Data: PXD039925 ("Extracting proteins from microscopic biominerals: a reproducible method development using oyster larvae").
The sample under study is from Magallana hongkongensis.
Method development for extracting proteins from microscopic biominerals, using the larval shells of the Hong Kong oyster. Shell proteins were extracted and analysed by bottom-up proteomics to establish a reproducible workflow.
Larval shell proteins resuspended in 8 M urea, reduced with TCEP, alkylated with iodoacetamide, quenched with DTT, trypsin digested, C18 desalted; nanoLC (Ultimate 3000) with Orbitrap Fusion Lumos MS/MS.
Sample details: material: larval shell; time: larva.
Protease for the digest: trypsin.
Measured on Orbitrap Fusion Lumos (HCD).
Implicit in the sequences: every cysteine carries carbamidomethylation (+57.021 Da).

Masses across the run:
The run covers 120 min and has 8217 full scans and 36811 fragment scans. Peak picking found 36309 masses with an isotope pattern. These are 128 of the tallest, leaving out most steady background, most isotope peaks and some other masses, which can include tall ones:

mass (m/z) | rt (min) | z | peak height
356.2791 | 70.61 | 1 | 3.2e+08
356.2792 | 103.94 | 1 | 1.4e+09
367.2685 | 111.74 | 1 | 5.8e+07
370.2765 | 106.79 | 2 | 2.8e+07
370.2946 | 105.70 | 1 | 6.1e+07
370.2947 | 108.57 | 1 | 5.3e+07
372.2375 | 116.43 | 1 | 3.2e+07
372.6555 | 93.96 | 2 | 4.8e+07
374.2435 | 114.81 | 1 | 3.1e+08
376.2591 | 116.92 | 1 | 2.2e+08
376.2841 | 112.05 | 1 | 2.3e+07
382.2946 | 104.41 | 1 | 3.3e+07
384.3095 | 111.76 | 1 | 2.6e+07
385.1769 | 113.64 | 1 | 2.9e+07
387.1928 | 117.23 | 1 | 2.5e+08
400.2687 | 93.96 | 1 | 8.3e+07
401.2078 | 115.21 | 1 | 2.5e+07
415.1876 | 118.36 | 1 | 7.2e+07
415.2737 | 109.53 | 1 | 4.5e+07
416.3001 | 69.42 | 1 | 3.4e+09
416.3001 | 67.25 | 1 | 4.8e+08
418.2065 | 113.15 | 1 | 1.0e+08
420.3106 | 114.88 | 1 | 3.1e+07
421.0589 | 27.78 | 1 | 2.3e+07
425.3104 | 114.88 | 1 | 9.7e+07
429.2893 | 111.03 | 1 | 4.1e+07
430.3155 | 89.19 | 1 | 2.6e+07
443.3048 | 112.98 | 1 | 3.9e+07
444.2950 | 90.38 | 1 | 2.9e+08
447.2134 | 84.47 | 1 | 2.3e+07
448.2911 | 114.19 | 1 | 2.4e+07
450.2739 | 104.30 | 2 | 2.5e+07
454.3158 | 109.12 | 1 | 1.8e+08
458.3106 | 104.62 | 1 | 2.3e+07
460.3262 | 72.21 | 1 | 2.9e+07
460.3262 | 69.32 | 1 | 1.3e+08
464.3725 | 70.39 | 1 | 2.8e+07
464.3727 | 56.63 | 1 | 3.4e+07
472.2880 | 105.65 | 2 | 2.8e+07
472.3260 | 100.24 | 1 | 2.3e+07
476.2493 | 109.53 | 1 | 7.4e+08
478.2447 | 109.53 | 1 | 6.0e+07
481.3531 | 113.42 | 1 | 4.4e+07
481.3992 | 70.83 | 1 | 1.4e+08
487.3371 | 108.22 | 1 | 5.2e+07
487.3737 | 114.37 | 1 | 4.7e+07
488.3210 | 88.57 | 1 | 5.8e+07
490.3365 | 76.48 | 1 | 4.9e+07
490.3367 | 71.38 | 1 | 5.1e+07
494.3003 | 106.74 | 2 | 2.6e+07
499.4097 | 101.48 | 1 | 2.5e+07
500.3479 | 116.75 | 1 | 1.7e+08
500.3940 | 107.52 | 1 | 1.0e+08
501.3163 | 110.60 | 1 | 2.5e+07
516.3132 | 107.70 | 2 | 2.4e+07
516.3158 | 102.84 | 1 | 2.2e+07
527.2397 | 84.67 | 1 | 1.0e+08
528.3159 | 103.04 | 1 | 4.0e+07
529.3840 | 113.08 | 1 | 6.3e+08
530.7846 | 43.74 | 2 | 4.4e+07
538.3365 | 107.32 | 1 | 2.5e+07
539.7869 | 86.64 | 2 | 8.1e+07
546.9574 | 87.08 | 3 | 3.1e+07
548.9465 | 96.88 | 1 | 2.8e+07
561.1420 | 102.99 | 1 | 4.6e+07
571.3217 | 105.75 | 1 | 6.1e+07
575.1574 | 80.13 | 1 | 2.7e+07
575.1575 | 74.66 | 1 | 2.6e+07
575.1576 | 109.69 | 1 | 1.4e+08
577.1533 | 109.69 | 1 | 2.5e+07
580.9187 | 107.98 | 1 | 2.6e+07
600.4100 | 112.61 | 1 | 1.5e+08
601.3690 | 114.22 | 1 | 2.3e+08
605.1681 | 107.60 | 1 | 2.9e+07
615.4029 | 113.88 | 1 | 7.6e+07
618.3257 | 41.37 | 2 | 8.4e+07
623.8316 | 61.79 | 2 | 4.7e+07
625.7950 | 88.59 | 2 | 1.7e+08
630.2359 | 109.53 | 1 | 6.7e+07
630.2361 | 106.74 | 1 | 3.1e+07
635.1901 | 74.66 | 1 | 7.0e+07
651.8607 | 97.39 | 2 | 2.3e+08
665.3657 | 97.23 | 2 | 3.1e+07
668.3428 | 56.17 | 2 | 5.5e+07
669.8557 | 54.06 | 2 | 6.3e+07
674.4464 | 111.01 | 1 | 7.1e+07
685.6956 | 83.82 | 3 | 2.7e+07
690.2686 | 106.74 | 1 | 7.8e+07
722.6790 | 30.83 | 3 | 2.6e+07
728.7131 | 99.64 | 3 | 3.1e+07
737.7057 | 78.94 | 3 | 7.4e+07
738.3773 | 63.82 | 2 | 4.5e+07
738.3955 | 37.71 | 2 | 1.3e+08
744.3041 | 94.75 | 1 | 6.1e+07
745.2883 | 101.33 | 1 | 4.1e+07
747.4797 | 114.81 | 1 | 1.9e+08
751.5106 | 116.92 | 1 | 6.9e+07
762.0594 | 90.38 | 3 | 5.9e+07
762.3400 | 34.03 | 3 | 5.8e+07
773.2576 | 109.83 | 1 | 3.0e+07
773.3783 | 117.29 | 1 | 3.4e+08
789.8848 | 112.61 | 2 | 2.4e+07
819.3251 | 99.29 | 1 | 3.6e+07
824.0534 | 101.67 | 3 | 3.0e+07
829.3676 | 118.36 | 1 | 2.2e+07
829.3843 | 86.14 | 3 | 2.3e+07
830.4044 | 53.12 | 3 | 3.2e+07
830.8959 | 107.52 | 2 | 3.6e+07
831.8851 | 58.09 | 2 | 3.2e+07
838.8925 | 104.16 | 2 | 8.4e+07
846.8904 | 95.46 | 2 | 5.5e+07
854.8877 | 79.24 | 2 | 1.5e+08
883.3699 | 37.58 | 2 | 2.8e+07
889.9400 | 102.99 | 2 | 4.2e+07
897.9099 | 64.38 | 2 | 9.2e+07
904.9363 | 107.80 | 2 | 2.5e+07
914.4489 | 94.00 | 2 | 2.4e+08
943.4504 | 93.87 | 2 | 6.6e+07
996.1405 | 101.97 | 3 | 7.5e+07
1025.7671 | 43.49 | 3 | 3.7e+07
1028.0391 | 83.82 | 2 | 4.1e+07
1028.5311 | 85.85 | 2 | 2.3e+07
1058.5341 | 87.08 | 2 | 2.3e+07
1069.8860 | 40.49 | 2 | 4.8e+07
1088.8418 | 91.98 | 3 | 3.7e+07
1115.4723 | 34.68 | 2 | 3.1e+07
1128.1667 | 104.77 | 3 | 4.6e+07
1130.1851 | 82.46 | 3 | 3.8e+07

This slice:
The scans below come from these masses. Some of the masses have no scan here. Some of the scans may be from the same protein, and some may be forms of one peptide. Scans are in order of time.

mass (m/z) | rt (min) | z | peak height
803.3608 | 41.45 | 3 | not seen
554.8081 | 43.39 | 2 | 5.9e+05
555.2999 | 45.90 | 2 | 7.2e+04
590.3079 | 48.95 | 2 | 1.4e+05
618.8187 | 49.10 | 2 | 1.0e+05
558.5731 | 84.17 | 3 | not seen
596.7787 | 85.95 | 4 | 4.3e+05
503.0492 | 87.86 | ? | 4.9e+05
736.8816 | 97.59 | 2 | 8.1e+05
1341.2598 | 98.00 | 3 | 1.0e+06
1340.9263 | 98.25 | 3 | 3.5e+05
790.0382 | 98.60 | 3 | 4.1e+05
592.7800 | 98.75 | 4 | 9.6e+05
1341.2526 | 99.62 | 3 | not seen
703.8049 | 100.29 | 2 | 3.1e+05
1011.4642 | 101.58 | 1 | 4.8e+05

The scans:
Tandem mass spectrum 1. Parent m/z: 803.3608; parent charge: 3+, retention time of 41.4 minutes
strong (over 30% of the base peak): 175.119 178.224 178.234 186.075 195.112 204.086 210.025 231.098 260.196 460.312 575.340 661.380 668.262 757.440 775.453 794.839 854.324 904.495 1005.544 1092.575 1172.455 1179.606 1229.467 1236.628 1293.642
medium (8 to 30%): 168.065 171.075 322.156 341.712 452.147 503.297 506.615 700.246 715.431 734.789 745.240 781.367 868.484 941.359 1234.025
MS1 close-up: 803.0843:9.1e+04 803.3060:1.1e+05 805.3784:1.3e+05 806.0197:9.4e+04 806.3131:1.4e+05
Peak annotations:
y2	260.196
y4	460.312
y5	575.340
y7	775.453
y8	904.495
y9	1005.544
y10	1092.575
y11	1179.606
y12	1236.628
y13	1293.642
b7	668.262
b9	854.324
b10	941.359
b14	1229.467
y7-H2O	757.440
TE internal	231.098
Peptide call: GPSDSHSGESSSGGSSTESLDSILK (confident, 99%)

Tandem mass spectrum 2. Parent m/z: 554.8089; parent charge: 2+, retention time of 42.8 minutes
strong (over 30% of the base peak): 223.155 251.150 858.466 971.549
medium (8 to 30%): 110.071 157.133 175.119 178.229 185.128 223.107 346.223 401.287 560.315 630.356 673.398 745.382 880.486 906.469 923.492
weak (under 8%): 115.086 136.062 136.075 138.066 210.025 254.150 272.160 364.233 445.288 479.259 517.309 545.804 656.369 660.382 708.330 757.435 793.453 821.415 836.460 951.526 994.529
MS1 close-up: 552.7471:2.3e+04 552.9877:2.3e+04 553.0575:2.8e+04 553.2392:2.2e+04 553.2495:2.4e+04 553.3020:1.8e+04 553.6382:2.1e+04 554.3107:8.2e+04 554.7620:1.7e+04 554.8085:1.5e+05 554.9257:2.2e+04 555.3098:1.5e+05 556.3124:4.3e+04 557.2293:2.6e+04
Peak annotations:
y1	175.119
y3	401.287
y5	630.356
y6	745.382
y7	858.466
y8	971.549
b2	251.150
b3	364.233
b4	479.259
b6	708.330
b7	821.415
b3-H2O	346.223
a2	223.155
p-H2O²⁺	545.804
imm. H	110.071
Peptide call: HLLDNDLIR (confident, 99%)

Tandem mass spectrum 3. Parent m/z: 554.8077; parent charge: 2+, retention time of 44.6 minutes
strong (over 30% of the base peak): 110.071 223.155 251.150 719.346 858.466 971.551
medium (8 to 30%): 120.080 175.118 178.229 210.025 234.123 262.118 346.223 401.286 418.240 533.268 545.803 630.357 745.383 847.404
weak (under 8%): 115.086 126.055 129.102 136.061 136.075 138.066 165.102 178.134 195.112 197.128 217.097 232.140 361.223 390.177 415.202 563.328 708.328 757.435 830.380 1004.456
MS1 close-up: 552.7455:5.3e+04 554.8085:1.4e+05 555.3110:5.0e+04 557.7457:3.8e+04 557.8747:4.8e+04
The same precursor as scan 2, but 2 min later. Shared peaks include scan 2's b2, b6, y1, y3, y5, y6, y7 and y8.
Peak annotations:
y1	175.118
y3	401.286
y5	630.357
y6	745.383
y7	858.466
y8	971.551
b2	251.150
b6	708.328
b3-H2O	346.223
a2	223.155
p-H2O²⁺	545.803
imm. H	110.071
Peptide call: HLLDNDLIR (confident, 99%)

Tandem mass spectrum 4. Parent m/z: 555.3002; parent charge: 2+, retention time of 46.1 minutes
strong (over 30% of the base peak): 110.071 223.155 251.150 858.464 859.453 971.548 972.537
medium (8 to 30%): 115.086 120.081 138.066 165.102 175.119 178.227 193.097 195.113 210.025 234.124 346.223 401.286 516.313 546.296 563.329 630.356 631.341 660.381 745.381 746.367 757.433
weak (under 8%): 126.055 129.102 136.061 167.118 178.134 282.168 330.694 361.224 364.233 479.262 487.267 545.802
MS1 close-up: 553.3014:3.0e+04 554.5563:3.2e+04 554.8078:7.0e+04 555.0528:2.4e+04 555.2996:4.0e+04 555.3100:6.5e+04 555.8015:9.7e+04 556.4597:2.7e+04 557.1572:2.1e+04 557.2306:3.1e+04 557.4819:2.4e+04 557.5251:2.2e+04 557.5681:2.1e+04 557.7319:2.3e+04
Compared with scan 2, the neutral mass is about 0.98 Da heavier. Shared peaks include scan 2's b2, b3, b4, y1 and y3. Moved by the same mass: that scan's y5 to 631.341, y6 to 746.367, y7 to 859.453, y8 to 972.537.
Peak annotations:
y1	175.119
y3	401.286
y4	516.313
y5	631.341
y6	746.367
y7	859.453
y8	972.537
b2	251.150
b3	364.233
b4	479.262
b3-H2O	346.223
a2	223.155
p-H2O²⁺	546.296
imm. H	110.071
Peptide call: HLLDN(deam)DLIR (confident, 99%)

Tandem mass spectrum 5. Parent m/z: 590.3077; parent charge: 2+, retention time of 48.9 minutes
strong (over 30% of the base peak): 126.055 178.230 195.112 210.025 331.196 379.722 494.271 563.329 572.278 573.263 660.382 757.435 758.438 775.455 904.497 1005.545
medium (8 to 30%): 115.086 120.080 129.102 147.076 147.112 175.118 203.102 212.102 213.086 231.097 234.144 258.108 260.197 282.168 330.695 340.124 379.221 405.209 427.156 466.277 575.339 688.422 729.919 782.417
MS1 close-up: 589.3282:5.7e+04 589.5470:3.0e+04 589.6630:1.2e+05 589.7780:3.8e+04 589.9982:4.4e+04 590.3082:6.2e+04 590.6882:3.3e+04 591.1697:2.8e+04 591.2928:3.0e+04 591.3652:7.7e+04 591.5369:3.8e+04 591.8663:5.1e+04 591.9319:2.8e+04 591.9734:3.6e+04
Against scan 1, this peptide measures about 1228.46 Da lighter. Recurring here: scan 1's y2, y5, y7, y8 and y9.
Peak annotations:
y1	147.112
y2	260.197
y5	575.339
y6	688.422
y7	775.455
y8	904.497
y9	1005.545
y1-H2O	129.102
y7-H2O²⁺	379.221
y7-NH3²⁺	379.722
y9-H2O²⁺	494.271
b3-H2O	258.108
a2	147.076
TE-CO internal	203.102
TE-H2O internal	213.086
TE internal	231.097
Peptide call: SSTESLDSILK (confident, 99%)

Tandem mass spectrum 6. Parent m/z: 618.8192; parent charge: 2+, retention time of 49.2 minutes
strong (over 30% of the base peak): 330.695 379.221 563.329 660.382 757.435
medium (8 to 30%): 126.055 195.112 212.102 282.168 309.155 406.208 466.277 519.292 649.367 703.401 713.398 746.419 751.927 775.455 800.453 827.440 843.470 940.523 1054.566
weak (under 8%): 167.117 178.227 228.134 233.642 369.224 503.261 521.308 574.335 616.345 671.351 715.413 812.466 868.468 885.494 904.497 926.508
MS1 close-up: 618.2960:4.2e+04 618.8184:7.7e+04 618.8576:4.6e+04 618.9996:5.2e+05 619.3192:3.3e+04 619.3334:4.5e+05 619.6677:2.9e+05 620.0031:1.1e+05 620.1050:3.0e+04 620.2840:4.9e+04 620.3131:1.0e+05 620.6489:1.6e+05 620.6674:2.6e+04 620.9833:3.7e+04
Peak annotations:
y7	775.455
y8	904.497
y7-H2O	757.435
y7-H2O²⁺	379.221
Peptide call: GSSTESLDSILK (tentative, 60%) / anything else (tentative, 40%)

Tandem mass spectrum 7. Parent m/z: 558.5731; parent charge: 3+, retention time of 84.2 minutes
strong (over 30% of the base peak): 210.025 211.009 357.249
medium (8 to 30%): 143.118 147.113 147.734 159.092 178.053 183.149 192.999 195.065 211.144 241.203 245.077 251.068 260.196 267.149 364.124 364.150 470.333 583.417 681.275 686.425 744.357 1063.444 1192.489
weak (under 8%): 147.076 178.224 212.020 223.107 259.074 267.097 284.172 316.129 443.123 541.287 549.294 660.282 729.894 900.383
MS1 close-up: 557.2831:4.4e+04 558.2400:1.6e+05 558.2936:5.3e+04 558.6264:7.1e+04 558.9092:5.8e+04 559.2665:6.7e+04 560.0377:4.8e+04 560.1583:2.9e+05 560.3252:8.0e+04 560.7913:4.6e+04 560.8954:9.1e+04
Peak annotations:
y1	147.113
y2	284.172
y7	900.383
y8	1063.444
y9	1192.489
y10-NH3²⁺	681.275
a2	267.149
imm. W	159.092
Peptide call: FFWEYDEEGWHK isolated at M+1 (fairly confident, 85%) / anything else (doubtful, 15%)

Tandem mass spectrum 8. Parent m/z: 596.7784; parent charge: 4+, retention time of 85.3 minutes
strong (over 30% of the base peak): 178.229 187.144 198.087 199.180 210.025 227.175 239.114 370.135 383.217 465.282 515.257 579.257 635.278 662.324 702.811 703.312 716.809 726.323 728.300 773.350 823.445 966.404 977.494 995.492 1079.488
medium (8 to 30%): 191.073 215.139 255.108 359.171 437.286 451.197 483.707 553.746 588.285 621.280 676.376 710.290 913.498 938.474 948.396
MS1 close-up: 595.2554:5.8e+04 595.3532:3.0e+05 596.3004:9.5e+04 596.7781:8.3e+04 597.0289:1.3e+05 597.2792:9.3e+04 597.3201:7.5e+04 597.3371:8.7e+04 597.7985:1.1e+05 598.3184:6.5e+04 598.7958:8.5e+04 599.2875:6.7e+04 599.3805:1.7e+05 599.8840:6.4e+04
Peak annotations:
y3	451.197
y4	579.257
y5	726.323
b2	239.114
b10²⁺	553.746
b11²⁺	635.278
b12²⁺	716.809
b13²⁺	773.350
y4-CH4SO	515.257
y5-CH4SO	662.324
Peptide call: THTGEVTHQDYYLLFQEM(ox)R (fairly confident, 90%)

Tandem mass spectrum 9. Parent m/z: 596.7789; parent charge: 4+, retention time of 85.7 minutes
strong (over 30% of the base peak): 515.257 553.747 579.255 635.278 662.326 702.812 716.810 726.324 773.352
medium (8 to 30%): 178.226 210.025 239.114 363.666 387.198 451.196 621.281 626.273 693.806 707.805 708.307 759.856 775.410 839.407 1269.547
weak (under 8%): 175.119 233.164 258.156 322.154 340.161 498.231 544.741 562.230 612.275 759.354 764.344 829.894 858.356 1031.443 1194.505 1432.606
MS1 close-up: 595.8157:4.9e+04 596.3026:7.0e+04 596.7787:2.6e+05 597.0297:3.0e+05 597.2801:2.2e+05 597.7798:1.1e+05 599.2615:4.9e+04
Same precursor as scan 8 and at about the same time. The peaks in common include that scan's b2, b10²⁺, b11²⁺, b12²⁺, b13²⁺, y3, y4 and y5.
Peak annotations:
y1	175.119
y2	322.154
y3	451.196
y4	579.255
y5	726.324
y5²⁺	363.666
y6	839.407
b2	239.114
b3	340.161
b10²⁺	553.747
b11	1269.547
b11²⁺	635.278
b12	1432.606
b12²⁺	716.810
b13²⁺	773.352
b14²⁺	829.894
y2-CH4SO	258.156
y3-CH4SO	387.198
y4-CH4SO	515.257
y4-NH3	562.230
y5-CH4SO	662.326
y5-H2O	708.307
y6-CH4SO	775.410
b10-H2O²⁺	544.741
b11-H2O²⁺	626.273
b12-H2O²⁺	707.805
b13-H2O²⁺	764.344
Peptide call: THTGEVTHQDYYLLFQEM(ox)R (confident, 99%)

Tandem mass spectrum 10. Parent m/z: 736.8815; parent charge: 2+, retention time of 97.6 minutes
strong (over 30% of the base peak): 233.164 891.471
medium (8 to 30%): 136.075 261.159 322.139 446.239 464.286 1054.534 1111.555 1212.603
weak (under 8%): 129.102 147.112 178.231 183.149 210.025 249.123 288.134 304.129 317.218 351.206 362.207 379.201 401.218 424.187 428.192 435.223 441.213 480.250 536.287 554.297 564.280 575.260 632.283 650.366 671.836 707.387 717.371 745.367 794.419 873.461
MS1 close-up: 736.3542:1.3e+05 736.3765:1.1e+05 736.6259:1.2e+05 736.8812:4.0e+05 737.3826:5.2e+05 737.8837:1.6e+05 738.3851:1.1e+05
Peak annotations:
y1	147.112
y3	317.218
y4	464.286
y5	650.366
y6	707.387
y7	794.419
y8	891.471
y8²⁺	446.239
y9	1054.534
y10	1111.555
y11	1212.603
b2	261.159
b3	362.207
y1-H2O	129.102
y8-H2O	873.461
b4-H2O	401.218
b5-H2O	564.280
a2	233.164
FT internal	249.123
TGY-H2O internal	304.129
TGY internal	322.139
PSGW internal	428.192
PSGWF internal	575.260
PSGWFG internal	632.283
imm. Y	136.075
Peptide call: LFTGYPSGWFGLK (confident, 99%)

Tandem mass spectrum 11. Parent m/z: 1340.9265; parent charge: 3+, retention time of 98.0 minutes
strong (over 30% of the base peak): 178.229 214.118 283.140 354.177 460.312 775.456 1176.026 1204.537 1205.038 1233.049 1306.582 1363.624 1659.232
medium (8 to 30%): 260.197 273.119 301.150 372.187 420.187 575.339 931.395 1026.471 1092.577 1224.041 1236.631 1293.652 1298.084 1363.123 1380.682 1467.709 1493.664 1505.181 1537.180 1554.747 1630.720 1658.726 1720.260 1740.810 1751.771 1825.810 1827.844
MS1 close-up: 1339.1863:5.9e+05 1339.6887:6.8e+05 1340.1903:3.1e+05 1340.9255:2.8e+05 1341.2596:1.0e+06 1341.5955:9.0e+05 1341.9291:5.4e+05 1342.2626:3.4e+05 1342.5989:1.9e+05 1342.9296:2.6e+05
Relative to scan 1, this peptide measures about 1612.70 Da heavier. Shared peaks include scan 1's y2, y4, y5, y7, y10, y12 and y13.
Peak annotations:
y2	260.197
y4	460.312
y5	575.339
y7	775.456
y10	1092.577
y12	1236.631
y13	1293.652
y14	1380.682
y15	1467.709
y16	1554.747
y18	1740.810
y19	1827.844
y21²⁺	1026.471
y24²⁺	1176.026
y25²⁺	1204.537
y26²⁺	1233.049
y27²⁺	1306.582
y28²⁺	1363.123
y30²⁺	1493.664
y31²⁺	1537.180
y33²⁺	1658.726
y35²⁺	1751.771
b2	214.118
b3	301.150
b4	372.187
y26-H2O²⁺	1224.041
y31-CH4SO²⁺	1505.181
b3-H2O	283.140
b4-H2O	354.177
b9-NH3	931.395
NSA internal	273.119
NSAF internal	420.187
y25²⁺+i	1205.038
y28²⁺+i	1363.624
y33²⁺+i	1659.232
Peptide call: VNSAFGEGWSNM(ox)LFGGPSDSHSGESSSGGSSTESLDSILK (confident, 99%)

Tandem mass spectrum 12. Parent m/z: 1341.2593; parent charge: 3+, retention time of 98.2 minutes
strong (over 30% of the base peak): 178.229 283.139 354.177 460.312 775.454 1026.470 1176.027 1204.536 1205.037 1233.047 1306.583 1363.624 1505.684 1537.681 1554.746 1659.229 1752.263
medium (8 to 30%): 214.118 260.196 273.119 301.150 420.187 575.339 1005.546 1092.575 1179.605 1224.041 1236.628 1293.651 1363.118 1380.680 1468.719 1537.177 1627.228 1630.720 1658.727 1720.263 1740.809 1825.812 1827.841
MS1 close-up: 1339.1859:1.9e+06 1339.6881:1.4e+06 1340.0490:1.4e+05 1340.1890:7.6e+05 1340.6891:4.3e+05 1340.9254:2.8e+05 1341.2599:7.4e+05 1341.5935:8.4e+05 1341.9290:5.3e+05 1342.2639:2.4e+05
Peak annotations:
y2	260.196
y4	460.312
y5	575.339
y7	775.454
y9	1005.546
y10	1092.575
y11	1179.605
y12	1236.628
y13	1293.651
y14	1380.680
y16	1554.746
y18	1740.809
y19	1827.841
y21²⁺	1026.470
y24²⁺	1176.027
y25²⁺	1204.536
y26²⁺	1233.047
y27²⁺	1306.583
y28²⁺	1363.118
y31²⁺	1537.177
y33²⁺	1658.727
b2	214.118
b3	301.150
y26-H2O²⁺	1224.041
b3-H2O	283.139
b4-H2O	354.177
NSA internal	273.119
NSAF internal	420.187
y25²⁺+i	1205.037
y28²⁺+i	1363.624
y31²⁺+i	1537.681
y33²⁺+i	1659.229
Peptide call: VNSAFGEGWSNM(ox)LFGGPSDSHSGESSSGGSSTESLDSILK isolated at M+1 (fairly confident, 85%) / VNSAFGEGWSN(deam)M(ox)LFGGPSDSHSGESSSGGSSTESLDSILK (doubtful, 15%)
Either deamidation, or the instrument picked a heavier isotope.

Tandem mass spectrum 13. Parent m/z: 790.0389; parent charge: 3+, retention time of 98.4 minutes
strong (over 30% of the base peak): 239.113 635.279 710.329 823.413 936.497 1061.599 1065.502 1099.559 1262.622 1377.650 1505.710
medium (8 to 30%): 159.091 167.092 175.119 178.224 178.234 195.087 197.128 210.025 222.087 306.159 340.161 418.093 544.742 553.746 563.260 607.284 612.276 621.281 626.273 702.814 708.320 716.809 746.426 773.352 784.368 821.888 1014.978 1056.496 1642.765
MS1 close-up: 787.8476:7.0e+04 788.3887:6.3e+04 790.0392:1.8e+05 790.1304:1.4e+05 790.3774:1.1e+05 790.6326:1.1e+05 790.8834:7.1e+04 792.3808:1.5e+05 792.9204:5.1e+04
Against scan 8, this peptide measures about 15.99 Da lighter. The peaks in common include that scan's b2, b10²⁺, b11²⁺, b12²⁺ and b13²⁺. Shifted by that mass: that scan's y4 to 563.260, y5 to 710.329.
Peak annotations:
y1	175.119
y2	306.159
y4	563.260
y5	710.329
y6	823.413
y7	936.497
y8	1099.559
y9	1262.622
y10	1377.650
y11	1505.710
y12	1642.765
y12²⁺	821.888
y16²⁺	1014.978
y17²⁺	1065.502
b2	239.113
b3	340.161
b10²⁺	553.746
b11²⁺	635.279
b12²⁺	716.809
b13²⁺	773.352
y17-H2O²⁺	1056.496
b6-H2O	607.284
b10-H2O²⁺	544.742
b11-H2O²⁺	626.273
p-NH3³⁺	784.368
Peptide call: THTGEVTHQDYYLLFQEMR (confident, 99%)

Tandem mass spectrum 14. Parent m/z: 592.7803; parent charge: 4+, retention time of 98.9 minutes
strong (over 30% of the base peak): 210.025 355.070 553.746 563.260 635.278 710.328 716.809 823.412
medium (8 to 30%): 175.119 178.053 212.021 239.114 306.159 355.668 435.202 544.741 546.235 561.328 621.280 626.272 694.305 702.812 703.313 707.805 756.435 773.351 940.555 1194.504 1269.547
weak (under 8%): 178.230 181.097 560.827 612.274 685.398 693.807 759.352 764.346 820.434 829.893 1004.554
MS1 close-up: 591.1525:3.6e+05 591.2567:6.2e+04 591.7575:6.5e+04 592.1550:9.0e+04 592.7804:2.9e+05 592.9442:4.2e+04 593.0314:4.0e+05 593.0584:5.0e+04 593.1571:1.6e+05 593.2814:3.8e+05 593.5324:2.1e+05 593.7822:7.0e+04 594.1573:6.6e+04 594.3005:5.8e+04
The same neutral mass as scan 13, in a different charge state and at about the same time. Recurring here: that scan's b11²⁺, b12²⁺, b13²⁺, y1, y2, y4, y5 and y6.
Peak annotations:
y1	175.119
y2	306.159
y3	435.202
y4	563.260
y5	710.328
y5²⁺	355.668
y6	823.412
b2	239.114
b10²⁺	553.746
b11	1269.547
b11²⁺	635.278
b12²⁺	716.809
b13²⁺	773.351
b14²⁺	829.893
y4-NH3	546.235
b10-H2O²⁺	544.741
b11-H2O²⁺	626.272
b12-H2O²⁺	707.805
b13-H2O²⁺	764.346
Peptide call: THTGEVTHQDYYLLFQEMR (confident, 99%)

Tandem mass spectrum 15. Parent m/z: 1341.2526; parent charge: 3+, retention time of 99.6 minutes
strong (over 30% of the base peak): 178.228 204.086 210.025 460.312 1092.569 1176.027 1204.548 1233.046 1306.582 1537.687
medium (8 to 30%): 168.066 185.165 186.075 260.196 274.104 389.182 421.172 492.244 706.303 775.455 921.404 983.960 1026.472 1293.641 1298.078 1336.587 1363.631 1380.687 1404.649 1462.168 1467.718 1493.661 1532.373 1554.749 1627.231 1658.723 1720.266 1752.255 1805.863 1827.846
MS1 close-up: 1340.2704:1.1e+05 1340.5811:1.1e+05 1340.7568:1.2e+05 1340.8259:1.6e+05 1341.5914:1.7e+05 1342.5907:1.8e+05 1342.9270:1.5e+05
Relative to scan 11, this peptide measures about 0.98 Da heavier. Recurring here: scan 11's y19, y21²⁺, y24²⁺, y25²⁺, y26²⁺, y27²⁺, y30²⁺ and y33²⁺.
Peak annotations:
y2	260.196
y4	460.312
y7	775.455
y10	1092.569
y13	1293.641
y14	1380.687
y15	1467.718
y16	1554.749
y19	1827.846
y21²⁺	1026.472
y24²⁺	1176.027
y25²⁺	1204.548
y26²⁺	1233.046
y27²⁺	1306.582
y30²⁺	1493.661
y33²⁺	1658.723
b7	706.303
y27-NH3²⁺	1298.078
N(deam)SA internal	274.104
N(deam)SAF internal	421.172
Peptide call: VN(deam)SAFGEGWSNM(ox)LFGGPSDSHSGESSSGGSSTESLDSILK (leaning, 65%) / anything else (doubtful, 35%)

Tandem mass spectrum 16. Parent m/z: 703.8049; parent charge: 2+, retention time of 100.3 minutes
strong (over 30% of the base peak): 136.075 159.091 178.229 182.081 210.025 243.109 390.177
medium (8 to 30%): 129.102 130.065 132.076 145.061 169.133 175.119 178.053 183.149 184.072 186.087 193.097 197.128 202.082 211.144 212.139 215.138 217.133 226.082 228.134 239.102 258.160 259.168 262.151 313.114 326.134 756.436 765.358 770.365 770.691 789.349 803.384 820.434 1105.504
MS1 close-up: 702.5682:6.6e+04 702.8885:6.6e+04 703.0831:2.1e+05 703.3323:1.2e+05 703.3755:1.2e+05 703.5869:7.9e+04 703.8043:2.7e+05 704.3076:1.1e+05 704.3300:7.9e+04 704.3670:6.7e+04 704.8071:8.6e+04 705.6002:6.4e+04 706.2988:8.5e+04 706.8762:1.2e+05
Peak annotations:
y1	182.081
y2	239.102
y3	326.134
b2	243.109
b3	390.177
b6	765.358
b2-NH3	226.082
imm. Y	136.075
Peptide call: NQFIDFMANSGY (confident, 99%)

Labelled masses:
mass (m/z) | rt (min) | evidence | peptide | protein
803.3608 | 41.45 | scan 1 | GPSDSHSGESSSGGSSTESLDSILK | Uncharacterized protein (A0A8W8LAI1)
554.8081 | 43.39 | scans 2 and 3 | HLLDNDLIR | Uncharacterized protein (A0A8W8LAI1)
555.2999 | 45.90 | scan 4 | HLLDN(deam)DLIR | Uncharacterized protein (A0A8W8LAI1)
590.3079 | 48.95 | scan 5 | SSTESLDSILK | Uncharacterized protein (A0A8W8LAI1)
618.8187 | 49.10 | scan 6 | GSSTESLDSILK (uncertain) | Uncharacterized protein (A0A8W8LAI1), if the peptide is right
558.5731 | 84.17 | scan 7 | FFWEYDEEGWHK isolated at M+1 | Uncharacterized protein (A0A8W8LAI1)
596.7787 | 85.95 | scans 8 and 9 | THTGEVTHQDYYLLFQEM(ox)R | Uncharacterized protein (A0A8W8LAI1)
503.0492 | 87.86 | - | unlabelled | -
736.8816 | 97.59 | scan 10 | LFTGYPSGWFGLK | Uncharacterized protein (A0A8W8LAI1)
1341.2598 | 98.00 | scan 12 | VNSAFGEGWSNM(ox)LFGGPSDSHSGESSSGGSSTESLDSILK isolated at M+1 | Uncharacterized protein (A0A8W8LAI1)
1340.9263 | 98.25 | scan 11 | VNSAFGEGWSNM(ox)LFGGPSDSHSGESSSGGSSTESLDSILK | Uncharacterized protein (A0A8W8LAI1)
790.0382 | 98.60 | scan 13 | THTGEVTHQDYYLLFQEMR | Uncharacterized protein (A0A8W8LAI1)
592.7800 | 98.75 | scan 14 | THTGEVTHQDYYLLFQEMR | Uncharacterized protein (A0A8W8LAI1)
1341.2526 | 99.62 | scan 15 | VN(deam)SAFGEGWSNM(ox)LFGGPSDSHSGESSSGGSSTESLDSILK (uncertain) | Uncharacterized protein (A0A8W8LAI1), if the peptide is right
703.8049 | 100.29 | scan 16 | NQFIDFMANSGY | Uncharacterized protein (A0A8W8LAI1)
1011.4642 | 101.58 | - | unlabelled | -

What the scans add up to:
- Scans 1, 2, 3, 4, 5, 7, 8, 9, 10, 11, 12, 13, 14 and 16: 8 peptides of Uncharacterized protein (A0A8W8LAI1, Magallana gigas). These scans cover residues 2000-2039, 2114-2125, 2127-2139 and 2270-2309 of its 2493 residues. Scans 6 and 15 may belong here too.